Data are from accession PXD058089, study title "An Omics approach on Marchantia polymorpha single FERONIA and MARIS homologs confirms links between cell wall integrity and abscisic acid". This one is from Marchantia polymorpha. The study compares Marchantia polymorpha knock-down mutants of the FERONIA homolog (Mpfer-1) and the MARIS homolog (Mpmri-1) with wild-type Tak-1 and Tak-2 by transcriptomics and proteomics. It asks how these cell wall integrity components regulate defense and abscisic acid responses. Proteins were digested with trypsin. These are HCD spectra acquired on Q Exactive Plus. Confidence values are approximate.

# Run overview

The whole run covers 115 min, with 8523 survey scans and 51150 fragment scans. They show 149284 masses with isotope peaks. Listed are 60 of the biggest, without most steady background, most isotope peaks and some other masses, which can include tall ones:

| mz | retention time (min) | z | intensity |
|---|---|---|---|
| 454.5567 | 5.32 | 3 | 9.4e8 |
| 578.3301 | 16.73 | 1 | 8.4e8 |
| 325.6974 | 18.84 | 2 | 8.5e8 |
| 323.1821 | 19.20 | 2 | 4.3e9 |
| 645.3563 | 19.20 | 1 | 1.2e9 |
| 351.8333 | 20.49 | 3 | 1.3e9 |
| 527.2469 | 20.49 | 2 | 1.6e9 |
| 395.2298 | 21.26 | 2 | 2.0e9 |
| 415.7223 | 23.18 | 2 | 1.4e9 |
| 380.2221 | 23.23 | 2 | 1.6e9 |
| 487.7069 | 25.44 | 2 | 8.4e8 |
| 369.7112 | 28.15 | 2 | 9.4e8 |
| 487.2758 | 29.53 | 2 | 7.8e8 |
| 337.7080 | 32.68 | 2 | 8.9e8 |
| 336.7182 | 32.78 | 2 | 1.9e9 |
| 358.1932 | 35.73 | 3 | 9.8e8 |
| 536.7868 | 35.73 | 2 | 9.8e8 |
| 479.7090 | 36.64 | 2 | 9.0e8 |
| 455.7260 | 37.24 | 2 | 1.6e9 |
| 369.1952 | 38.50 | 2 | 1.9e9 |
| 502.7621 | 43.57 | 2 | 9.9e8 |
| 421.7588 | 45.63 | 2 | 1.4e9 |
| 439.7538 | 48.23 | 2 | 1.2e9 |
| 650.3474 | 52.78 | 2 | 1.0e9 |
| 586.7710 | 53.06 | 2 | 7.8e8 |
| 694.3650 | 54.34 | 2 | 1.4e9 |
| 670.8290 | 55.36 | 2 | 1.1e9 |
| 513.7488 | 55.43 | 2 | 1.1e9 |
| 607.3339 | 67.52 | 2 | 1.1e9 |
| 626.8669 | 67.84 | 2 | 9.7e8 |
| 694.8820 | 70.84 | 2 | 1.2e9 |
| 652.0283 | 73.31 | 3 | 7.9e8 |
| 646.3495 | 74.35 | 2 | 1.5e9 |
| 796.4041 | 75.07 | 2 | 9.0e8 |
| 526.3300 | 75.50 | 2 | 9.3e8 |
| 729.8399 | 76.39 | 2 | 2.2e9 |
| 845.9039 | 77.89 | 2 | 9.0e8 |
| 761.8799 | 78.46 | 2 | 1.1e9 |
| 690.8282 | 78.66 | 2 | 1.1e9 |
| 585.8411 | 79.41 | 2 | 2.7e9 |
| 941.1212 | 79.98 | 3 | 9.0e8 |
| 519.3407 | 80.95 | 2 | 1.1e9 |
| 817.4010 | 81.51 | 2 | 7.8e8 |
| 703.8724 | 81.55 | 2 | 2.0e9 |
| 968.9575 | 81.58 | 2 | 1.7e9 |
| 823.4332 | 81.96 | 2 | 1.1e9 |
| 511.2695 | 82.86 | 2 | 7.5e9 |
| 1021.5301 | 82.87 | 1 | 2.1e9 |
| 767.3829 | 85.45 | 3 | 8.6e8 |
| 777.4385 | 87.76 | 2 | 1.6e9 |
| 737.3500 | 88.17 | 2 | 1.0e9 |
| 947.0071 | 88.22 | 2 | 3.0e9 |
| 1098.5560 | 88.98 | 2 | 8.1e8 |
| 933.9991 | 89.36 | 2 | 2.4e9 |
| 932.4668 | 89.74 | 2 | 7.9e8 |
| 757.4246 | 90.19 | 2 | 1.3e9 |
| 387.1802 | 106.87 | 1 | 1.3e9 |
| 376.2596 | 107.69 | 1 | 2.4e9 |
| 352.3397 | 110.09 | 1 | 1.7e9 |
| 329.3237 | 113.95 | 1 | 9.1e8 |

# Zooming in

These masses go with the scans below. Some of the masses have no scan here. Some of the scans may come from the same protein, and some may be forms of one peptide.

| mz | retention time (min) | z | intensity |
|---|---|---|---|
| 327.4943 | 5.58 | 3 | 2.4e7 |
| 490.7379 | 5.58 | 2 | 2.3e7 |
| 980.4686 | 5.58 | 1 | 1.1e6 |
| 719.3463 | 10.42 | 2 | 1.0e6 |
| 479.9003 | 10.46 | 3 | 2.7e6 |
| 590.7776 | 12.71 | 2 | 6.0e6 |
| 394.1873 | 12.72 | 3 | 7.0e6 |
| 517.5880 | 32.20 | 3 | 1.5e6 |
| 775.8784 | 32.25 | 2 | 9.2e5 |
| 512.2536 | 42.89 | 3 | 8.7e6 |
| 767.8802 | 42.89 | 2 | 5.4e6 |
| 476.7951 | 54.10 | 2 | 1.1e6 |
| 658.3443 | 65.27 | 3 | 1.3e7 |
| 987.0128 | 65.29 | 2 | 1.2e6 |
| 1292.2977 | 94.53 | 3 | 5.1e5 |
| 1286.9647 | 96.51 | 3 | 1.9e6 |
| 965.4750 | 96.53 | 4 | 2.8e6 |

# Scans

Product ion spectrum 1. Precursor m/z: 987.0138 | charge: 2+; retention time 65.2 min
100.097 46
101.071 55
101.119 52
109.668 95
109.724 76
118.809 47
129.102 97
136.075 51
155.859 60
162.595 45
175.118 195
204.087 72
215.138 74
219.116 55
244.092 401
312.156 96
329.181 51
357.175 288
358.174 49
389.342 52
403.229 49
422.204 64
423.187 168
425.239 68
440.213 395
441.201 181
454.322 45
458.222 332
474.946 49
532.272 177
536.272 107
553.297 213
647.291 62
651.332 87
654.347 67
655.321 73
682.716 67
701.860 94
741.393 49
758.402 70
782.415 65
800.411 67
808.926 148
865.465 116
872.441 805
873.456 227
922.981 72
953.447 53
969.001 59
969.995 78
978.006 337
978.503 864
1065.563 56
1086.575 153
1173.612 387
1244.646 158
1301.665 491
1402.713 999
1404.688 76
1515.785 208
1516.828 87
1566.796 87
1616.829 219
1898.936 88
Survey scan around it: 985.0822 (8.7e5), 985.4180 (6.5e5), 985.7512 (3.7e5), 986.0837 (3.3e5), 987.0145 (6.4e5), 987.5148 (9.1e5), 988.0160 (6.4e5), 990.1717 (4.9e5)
Fragment annotation: 175.118 y1 | 403.229 y3 | 532.272 y4 | 647.291 y5 | 872.441 y7 | 1086.575 y9 | 1173.612 y10 | 1244.646 y11 | 1301.665 y12 | 651.332 y12²⁺ | 1402.713 y13 | 701.860 y13²⁺ | 1515.785 y14 | 758.402 y14²⁺ | 1616.829 y15 | 808.926 y15²⁺ | 865.465 y16²⁺ | 922.981 y17²⁺ | 244.092 b2 | 357.175 b3 | 458.222 b4 | 800.411 b8 | 440.213 b4-H2O | 441.201 b4-NH3 | 553.297 b5-H2O | 654.347 b6-H2O | 655.321 b6-NH3 | 101.071 a1 | 329.181 a3 | 978.006 precursor-H2O²⁺ | 978.503 precursor-NH3²⁺ | 215.138 int(IT)
Likeliest peptide: QDITITGASTLPKDEVER (prob. 99%)

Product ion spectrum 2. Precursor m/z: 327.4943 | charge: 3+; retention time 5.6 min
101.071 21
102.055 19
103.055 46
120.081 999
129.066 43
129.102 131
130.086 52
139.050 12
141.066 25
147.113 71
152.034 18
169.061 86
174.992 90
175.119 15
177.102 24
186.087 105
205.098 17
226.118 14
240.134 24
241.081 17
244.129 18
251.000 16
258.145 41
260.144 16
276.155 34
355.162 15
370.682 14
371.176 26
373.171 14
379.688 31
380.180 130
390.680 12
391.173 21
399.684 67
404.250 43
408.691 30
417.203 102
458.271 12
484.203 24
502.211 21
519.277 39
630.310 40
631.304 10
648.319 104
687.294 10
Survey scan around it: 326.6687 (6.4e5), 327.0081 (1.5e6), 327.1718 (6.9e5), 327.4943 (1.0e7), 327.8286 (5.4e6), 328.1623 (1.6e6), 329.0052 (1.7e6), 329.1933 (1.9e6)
Fragment annotation: 147.113 y1 | 276.155 y2 | 404.250 y3 | 519.277 y4 | 260.144 y4²⁺ | 648.319 y5 | 417.203 y7²⁺ | 205.098 b2 | 129.102 y1-H2O | 130.086 y1-NH3 | 258.145 y2-H2O | 630.310 y5-H2O | 379.688 y6-H2O²⁺ | 380.180 y6-NH3²⁺ | 408.691 y7-NH3²⁺ | 177.102 a2 | 186.087 int(GQ) | 244.129 int(DK) | 355.162 int(EDK-H2O) | 373.171 int(EDK) | 502.211 int(EDKE) | 101.071 imm(Q) | 102.055 imm(E) | 120.081 imm(F)
Likeliest peptide: FGQEDKEK (prob. 99%)

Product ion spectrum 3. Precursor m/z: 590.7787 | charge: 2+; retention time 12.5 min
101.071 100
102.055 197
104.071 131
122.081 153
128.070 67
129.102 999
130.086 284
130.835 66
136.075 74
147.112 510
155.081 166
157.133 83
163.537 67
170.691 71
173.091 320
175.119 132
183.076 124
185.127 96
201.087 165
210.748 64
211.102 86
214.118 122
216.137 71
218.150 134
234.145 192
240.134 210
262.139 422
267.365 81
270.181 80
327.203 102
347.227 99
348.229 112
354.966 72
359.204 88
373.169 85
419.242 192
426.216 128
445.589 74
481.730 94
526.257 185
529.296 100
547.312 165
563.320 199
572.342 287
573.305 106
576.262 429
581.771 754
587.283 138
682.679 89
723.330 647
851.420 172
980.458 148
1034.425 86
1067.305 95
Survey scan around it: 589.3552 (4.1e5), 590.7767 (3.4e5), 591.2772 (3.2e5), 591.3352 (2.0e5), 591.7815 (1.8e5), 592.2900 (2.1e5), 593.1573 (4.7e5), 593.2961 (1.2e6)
Fragment annotation: 147.112 y1 | 262.139 y2 | 576.262 y5 | 723.330 y6 | 851.420 y7 | 426.216 y7²⁺ | 980.458 y8 | 526.257 y9²⁺ | 201.087 b2 | 129.102 y1-H2O | 130.086 y1-NH3 | 373.169 y3-H2O | 481.730 y8-H2O²⁺ | 183.076 b2-H2O | 587.283 b5-H2O | 102.055 a1 | 173.091 a2 | 581.771 precursor-H2O²⁺ | 101.071 imm(Q)
Likeliest peptide: EAEKFGQEDK (prob. 99%)

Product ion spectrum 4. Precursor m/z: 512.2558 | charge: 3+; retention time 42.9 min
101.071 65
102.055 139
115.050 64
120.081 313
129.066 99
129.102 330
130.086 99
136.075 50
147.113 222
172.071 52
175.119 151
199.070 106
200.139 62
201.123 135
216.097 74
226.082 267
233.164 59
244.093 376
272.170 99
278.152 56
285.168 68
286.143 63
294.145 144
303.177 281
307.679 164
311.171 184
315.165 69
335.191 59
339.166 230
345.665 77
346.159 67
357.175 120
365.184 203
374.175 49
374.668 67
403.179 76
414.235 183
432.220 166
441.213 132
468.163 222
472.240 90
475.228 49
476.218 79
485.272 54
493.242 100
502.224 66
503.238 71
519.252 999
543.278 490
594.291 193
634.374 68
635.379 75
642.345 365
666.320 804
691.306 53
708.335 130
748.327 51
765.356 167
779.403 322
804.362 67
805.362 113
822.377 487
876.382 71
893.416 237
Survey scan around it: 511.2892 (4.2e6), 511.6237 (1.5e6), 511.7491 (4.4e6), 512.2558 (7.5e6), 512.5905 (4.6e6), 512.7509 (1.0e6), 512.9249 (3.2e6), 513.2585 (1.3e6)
Fragment annotation: 147.113 y1 | 278.152 y2 | 365.184 y3 | 493.242 y4 | 594.291 y5 | 708.335 y6 | 765.356 y7 | 822.377 y8 | 893.416 y9 | 472.240 b4 | 543.278 b5 | 642.345 b6 | 129.102 y1-H2O | 130.086 y1-NH3 | 475.228 y4-H2O | 476.218 y4-NH3 | 691.306 y6-NH3 | 345.665 y6-H2O²⁺ | 346.159 y6-NH3²⁺ | 748.327 y7-NH3 | 374.175 y7-H2O²⁺ | 374.668 y7-NH3²⁺ | 804.362 y8-H2O | 403.179 y8-NH3²⁺ | 876.382 y9-NH3 | 201.123 a2 | 315.165 int(KDA) | 357.175 int(DAVA) | 414.235 int(KDAV) | 101.071 imm(Q)
Likeliest peptide: DLKDAVAGGNTQSMK (prob. 99%)

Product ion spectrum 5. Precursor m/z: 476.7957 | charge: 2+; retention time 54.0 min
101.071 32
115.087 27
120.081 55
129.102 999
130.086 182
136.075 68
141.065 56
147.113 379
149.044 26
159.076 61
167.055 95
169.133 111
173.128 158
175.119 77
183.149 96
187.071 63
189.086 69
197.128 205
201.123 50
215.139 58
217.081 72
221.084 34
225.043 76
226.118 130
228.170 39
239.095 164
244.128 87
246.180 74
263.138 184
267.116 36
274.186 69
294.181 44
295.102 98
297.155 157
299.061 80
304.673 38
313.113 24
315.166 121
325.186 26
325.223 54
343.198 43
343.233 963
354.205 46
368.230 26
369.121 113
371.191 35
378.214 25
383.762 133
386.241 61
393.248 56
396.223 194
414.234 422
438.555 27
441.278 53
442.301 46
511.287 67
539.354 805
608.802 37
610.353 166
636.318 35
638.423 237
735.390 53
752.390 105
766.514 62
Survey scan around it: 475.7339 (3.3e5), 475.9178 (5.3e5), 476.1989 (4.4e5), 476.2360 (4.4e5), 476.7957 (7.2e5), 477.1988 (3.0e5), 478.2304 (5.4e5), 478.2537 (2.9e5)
Fragment annotation: 147.113 y1 | 246.180 y2 | 343.233 y3 | 442.301 y4 | 539.354 y5 | 638.423 y6 | 766.514 y7 | 383.762 y7²⁺ | 441.278 y8²⁺ | 187.071 b2 | 315.166 b3 | 414.234 b4 | 511.287 b5 | 610.353 b6 | 354.205 b7²⁺ | 129.102 y1-H2O | 130.086 y1-NH3 | 228.170 y2-H2O | 325.223 y3-H2O | 297.155 b3-H2O | 396.223 b4-H2O | 159.076 a2 | 386.241 a4 | 169.133 int(VP-CO) | 197.128 int(VP) | 244.128 int(DK) | 294.181 int(PVP) | 343.198 int(DKV) | 393.248 int(VPVP)
Likeliest peptide: ADKVPVPVK (prob. 99%)

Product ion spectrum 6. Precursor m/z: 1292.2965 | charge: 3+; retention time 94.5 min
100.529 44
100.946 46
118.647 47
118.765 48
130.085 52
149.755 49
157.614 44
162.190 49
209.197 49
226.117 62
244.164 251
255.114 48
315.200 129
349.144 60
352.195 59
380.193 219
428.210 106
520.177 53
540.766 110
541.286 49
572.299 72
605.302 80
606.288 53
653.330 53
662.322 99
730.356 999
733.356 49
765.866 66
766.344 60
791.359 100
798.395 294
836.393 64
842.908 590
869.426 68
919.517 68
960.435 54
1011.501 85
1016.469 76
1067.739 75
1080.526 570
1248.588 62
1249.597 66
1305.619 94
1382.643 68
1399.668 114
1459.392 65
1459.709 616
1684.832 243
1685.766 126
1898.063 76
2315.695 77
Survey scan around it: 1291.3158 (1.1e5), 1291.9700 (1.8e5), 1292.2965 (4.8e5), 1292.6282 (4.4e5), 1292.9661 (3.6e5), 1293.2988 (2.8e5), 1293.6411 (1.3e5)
Fragment annotation: 244.164 y2 | 315.200 y3 | 572.299 y6 | 798.395 y8 | 869.426 y9 | 1080.526 y12 | 540.766 y12²⁺ | 1248.588 y14 | 1305.619 y15 | 653.330 y15²⁺ | 1459.709 y17 | 730.356 y17²⁺ | 765.866 y18²⁺ | 1684.832 y20 | 842.908 y20²⁺ | 428.210 b5 | 541.286 b6 | 1011.501 b10 | 1399.668 b13 | 130.085 y1-NH3 | 1382.643 b13-NH3 | 226.117 int(QP) | 1249.597 y14 13C
Likeliest peptide: DGIAALNQEVM(ox)QLGQSLYNQPGAPGGPAPGGAPEGAEAPK picked at isotope +1 (prob. 85%)

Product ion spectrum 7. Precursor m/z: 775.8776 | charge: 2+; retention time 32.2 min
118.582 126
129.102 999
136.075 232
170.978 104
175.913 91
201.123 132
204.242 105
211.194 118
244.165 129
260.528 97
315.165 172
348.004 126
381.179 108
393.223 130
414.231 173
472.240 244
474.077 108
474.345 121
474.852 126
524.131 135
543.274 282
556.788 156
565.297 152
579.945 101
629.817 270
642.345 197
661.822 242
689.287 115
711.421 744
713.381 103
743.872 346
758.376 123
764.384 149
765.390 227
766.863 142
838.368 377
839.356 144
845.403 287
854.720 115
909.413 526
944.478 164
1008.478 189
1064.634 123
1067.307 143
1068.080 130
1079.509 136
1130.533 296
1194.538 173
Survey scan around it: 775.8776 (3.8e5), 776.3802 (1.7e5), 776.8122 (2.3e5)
Compared with scan 4, the neutral mass is about 16.00 Da heavier. Recurring here: scan 4's b4, b5 and b6. Shifted by that mass: that scan's y3 to 381.179, y8 to 838.368, y9 to 909.413.
Fragment annotation: 381.179 y3 | 838.368 y8 | 909.413 y9 | 1008.478 y10 | 1079.509 y11 | 1194.538 y12 | 661.822 y13²⁺ | 472.240 b4 | 543.274 b5 | 642.345 b6 | 713.381 b7 | 129.102 y1-H2O | 845.403 y9-CH4SO | 944.478 y10-CH4SO | 1130.533 y12-CH4SO | 629.817 y13-CH4SO²⁺ | 201.123 a2 | 743.872 precursor-CH4SO²⁺ | 766.863 precursor-H2O²⁺ | 315.165 int(KDA) | 414.231 int(KDAV)
Likeliest peptide: DLKDAVAGGNTQSM(ox)K (prob. 99%)

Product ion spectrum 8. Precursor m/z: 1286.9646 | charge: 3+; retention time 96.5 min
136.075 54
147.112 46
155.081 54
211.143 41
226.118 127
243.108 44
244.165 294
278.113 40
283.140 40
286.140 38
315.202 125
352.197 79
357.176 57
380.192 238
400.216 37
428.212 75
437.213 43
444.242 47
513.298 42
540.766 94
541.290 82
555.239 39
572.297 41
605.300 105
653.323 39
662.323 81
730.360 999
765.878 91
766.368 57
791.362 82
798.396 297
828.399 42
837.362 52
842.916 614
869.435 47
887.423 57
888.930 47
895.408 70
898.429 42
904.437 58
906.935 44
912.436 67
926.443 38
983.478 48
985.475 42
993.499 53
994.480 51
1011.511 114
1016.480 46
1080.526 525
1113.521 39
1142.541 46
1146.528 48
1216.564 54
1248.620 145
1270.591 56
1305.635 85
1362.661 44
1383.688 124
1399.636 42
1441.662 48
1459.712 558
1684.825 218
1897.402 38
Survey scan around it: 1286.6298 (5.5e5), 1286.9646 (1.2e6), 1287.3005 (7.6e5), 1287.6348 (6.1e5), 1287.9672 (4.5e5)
Fragment annotation: 147.112 y1 | 244.165 y2 | 315.202 y3 | 444.242 y4 | 572.297 y6 | 798.396 y8 | 869.435 y9 | 983.478 y11 | 1080.526 y12 | 540.766 y12²⁺ | 1248.620 y14 | 1305.635 y15 | 653.323 y15²⁺ | 1362.661 y16 | 1459.712 y17 | 730.360 y17²⁺ | 765.878 y18²⁺ | 1684.825 y20 | 842.916 y20²⁺ | 906.935 y21²⁺ | 286.140 b3 | 357.176 b4 | 428.212 b5 | 541.290 b6 | 912.436 b9 | 1011.511 b10 | 1142.541 b11 | 1270.591 b12 | 1383.688 b13 | 898.429 y21-NH3²⁺ | 766.368 b8-NH3 | 895.408 b9-NH3 | 993.499 b10-H2O | 994.480 b10-NH3 | 400.216 a5 | 513.298 a6 | 155.081 int(PG) | 226.118 int(QP) | 243.108 int(NQ) | 278.113 int(YN) | 283.140 int(QPG) | 380.192 int(PGAPG) | 437.213 int(PGAPGG) | 555.239 int(PEGAEA) | 136.075 imm(Y)
Likeliest peptide: DGIAALNQEVMQLGQSLYNQPGAPGGPAPGGAPEGAEAPK picked at isotope +1 (prob. 95%)

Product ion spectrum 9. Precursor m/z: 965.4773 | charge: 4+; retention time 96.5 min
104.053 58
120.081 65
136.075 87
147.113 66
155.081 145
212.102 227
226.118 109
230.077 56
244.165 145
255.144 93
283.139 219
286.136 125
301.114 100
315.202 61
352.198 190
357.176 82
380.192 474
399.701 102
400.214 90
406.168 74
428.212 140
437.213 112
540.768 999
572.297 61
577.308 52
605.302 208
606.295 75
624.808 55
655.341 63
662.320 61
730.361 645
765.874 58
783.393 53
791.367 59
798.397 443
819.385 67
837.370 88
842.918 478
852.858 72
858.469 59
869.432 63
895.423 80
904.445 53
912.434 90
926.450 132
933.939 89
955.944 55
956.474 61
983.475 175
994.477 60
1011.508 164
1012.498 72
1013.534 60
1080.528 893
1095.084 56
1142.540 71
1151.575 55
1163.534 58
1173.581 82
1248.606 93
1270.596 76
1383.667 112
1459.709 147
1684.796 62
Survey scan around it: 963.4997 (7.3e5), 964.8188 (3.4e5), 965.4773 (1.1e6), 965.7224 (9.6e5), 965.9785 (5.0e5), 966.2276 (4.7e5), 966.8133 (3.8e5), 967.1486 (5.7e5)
Fragment annotation: 147.113 y1 | 244.165 y2 | 315.202 y3 | 572.297 y6 | 798.397 y8 | 399.701 y8²⁺ | 869.432 y9 | 926.450 y10 | 983.475 y11 | 1080.528 y12 | 540.768 y12²⁺ | 1151.575 y13 | 1248.606 y14 | 624.808 y14²⁺ | 1459.709 y17 | 730.361 y17²⁺ | 765.874 y18²⁺ | 1684.796 y20 | 842.918 y20²⁺ | 286.136 b3 | 357.176 b4 | 428.212 b5 | 655.341 b7 | 783.393 b8 | 912.434 b9 | 1011.508 b10 | 1142.540 b11 | 1270.596 b12 | 1383.667 b13 | 895.423 b9-NH3 | 994.477 b10-NH3 | 155.081 int(PG) | 212.102 int(PGG) | 226.118 int(QP) | 283.139 int(QPG) | 380.192 int(PGAPG) | 406.168 int(YNQ) | 437.213 int(PGAPGG) | 104.053 imm(M) | 136.075 imm(Y)
Likeliest peptide: DGIAALNQEVMQLGQSLYNQPGAPGGPAPGGAPEGAEAPK picked at isotope +1 (prob. 95%)

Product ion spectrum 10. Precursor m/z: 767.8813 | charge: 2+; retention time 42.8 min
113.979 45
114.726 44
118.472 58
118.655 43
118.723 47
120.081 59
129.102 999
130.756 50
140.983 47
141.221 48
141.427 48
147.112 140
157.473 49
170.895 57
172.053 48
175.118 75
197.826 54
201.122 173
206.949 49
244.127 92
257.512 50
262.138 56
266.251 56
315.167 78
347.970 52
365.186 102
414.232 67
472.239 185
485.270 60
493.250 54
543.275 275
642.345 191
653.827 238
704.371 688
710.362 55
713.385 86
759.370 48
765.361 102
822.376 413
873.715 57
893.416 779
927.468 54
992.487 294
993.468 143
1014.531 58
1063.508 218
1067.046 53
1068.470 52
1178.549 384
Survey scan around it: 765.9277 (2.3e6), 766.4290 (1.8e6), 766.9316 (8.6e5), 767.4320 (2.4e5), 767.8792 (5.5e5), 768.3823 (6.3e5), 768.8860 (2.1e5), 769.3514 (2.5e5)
The same neutral mass as scan 4, at another charge and at about the same time. The peaks in common include that scan's b5, b6, y1, y3, y4, y7, y8 and y9.
Fragment annotation: 147.112 y1 | 365.186 y3 | 493.250 y4 | 765.361 y7 | 822.376 y8 | 893.416 y9 | 992.487 y10 | 1063.508 y11 | 1178.549 y12 | 653.827 y13²⁺ | 710.362 y14²⁺ | 472.239 b4 | 543.275 b5 | 642.345 b6 | 713.385 b7 | 129.102 y1-H2O | 201.122 a2 | 759.370 precursor-NH3²⁺ | 244.127 int(KD) | 315.167 int(KDA)
Likeliest peptide: DLKDAVAGGNTQSMK (prob. 99%)

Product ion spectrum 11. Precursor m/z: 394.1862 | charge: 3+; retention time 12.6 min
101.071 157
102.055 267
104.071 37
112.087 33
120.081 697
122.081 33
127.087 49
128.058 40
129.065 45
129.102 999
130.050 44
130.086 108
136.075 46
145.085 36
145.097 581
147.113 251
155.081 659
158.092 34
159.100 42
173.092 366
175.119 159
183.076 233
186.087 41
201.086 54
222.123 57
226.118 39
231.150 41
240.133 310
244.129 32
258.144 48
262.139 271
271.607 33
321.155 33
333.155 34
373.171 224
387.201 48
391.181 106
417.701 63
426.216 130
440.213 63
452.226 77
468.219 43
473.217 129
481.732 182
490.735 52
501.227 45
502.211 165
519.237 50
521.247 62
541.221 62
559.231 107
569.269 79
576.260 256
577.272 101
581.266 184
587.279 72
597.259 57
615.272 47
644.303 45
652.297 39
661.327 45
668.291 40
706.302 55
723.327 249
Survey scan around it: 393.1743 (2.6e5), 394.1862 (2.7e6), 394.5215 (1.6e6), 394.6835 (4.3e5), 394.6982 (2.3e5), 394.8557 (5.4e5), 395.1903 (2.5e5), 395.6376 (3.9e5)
Same neutral mass as scan 3, at another charge and at about the same time. The peaks in common include scan 3's b2, y1, y2, y5, y6 and y7²⁺.
Fragment annotation: 147.113 y1 | 262.139 y2 | 391.181 y3 | 519.237 y4 | 576.260 y5 | 723.327 y6 | 426.216 y7²⁺ | 490.735 y8²⁺ | 201.086 b2 | 129.102 y1-H2O | 130.086 y1-NH3 | 244.129 y2-H2O | 373.171 y3-H2O | 501.227 y4-H2O | 502.211 y4-NH3 | 559.231 y5-NH3 | 706.302 y6-NH3 | 417.701 y7-NH3²⁺ | 481.732 y8-H2O²⁺ | 183.076 b2-H2O | 440.213 b4-H2O | 587.279 b5-H2O | 644.303 b6-H2O | 102.055 a1 | 173.092 a2 | 158.092 int(GQ-CO) | 186.087 int(GQ) | 240.133 int(EK-H2O) | 258.144 int(EK) | 333.155 int(FGQ) | 101.071 imm(Q) | 120.081 imm(F)
Likeliest peptide: EAEKFGQEDK (prob. 99%)

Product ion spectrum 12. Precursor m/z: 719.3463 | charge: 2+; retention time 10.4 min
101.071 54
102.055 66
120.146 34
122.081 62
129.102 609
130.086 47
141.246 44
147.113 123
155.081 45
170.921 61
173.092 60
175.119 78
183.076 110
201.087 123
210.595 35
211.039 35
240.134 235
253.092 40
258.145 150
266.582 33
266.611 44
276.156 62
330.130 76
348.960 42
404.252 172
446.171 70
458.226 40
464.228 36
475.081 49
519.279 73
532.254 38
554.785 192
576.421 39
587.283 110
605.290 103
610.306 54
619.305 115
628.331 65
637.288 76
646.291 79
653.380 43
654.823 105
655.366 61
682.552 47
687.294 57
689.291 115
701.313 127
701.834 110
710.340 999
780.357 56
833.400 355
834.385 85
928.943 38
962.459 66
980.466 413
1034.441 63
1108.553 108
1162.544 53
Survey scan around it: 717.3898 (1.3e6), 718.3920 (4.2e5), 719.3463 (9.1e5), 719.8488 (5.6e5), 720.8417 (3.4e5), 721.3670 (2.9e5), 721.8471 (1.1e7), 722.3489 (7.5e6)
Compared with scan 3, the neutral mass is about 257.14 Da heavier. The peaks in common include that scan's b2 and y1. Moved by the same mass, divided by the ion's charge: scan 3's y2 to 519.279 (y4 here), y5 to 833.400 (y7 here), y6 to 980.466 (y8 here), y7 to 1108.553 (y9 here), y7²⁺ to 554.785 (y9²⁺ here).
Fragment annotation: 147.113 y1 | 276.156 y2 | 404.252 y3 | 519.279 y4 | 833.400 y7 | 980.466 y8 | 1108.553 y9 | 554.785 y9²⁺ | 619.305 y10²⁺ | 654.823 y11²⁺ | 201.087 b2 | 330.130 b3 | 458.226 b4 | 605.290 b5 | 1034.441 b9 | 1162.544 b10 | 646.291 b11²⁺ | 129.102 y1-H2O | 130.086 y1-NH3 | 258.145 y2-H2O | 962.459 y8-H2O | 610.306 y10-H2O²⁺ | 183.076 b2-H2O | 587.283 b5-H2O | 637.288 b11-H2O²⁺ | 102.055 a1 | 173.092 a2 | 710.340 precursor-H2O²⁺ | 101.071 imm(Q)
Likeliest peptide: EAEKFGQEDKEK (prob. 99%)

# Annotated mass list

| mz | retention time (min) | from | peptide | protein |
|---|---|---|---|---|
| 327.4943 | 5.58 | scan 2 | FGQEDKEK | Uncharacterized protein (A0A176WKT2) |
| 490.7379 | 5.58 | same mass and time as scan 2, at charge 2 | FGQEDKEK | Uncharacterized protein (A0A176WKT2) |
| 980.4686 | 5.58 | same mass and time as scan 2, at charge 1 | FGQEDKEK | Uncharacterized protein (A0A176WKT2) |
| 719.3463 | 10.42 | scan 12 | EAEKFGQEDKEK | Uncharacterized protein (A0A176WKT2) |
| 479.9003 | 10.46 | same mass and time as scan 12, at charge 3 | EAEKFGQEDKEK | Uncharacterized protein (A0A176WKT2) |
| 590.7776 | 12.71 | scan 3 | EAEKFGQEDK | Uncharacterized protein (A0A176WKT2) |
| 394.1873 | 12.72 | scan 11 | EAEKFGQEDK | Uncharacterized protein (A0A176WKT2) |
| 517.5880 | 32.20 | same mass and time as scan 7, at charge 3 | DLKDAVAGGNTQSM(ox)K | Uncharacterized protein (A0A176WKT2) |
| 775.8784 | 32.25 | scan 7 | DLKDAVAGGNTQSM(ox)K | Uncharacterized protein (A0A176WKT2) |
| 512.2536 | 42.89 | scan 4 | DLKDAVAGGNTQSMK | Uncharacterized protein (A0A176WKT2) |
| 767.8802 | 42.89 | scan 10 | DLKDAVAGGNTQSMK | Uncharacterized protein (A0A176WKT2) |
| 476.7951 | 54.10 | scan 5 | ADKVPVPVK | Uncharacterized protein (A0A176WKT2) |
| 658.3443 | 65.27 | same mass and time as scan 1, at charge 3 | QDITITGASTLPKDEVER | Uncharacterized protein (A0A176WKT2) |
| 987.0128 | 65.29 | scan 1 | QDITITGASTLPKDEVER | Uncharacterized protein (A0A176WKT2) |
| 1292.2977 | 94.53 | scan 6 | DGIAALNQEVM(ox)QLGQSLYNQPGAPGGPAPGGAPEGAEAPK picked at isotope +1 | Uncharacterized protein (A0A176WKT2) |
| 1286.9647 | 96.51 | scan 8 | DGIAALNQEVMQLGQSLYNQPGAPGGPAPGGAPEGAEAPK picked at isotope +1 | Uncharacterized protein (A0A176WKT2) |
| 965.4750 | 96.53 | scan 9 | DGIAALNQEVMQLGQSLYNQPGAPGGPAPGGAPEGAEAPK picked at isotope +1 | Uncharacterized protein (A0A176WKT2) |

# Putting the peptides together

- Scans 1, 2, 3, 4, 5, 6, 7, 8, 9, 10, 11 and 12: 7 peptides of Uncharacterized protein (AXG93_1409s1230, A0A176WKT2). These scans cover residues 567-584, 588-599, 624-632 and 641-695 of its 711 residues.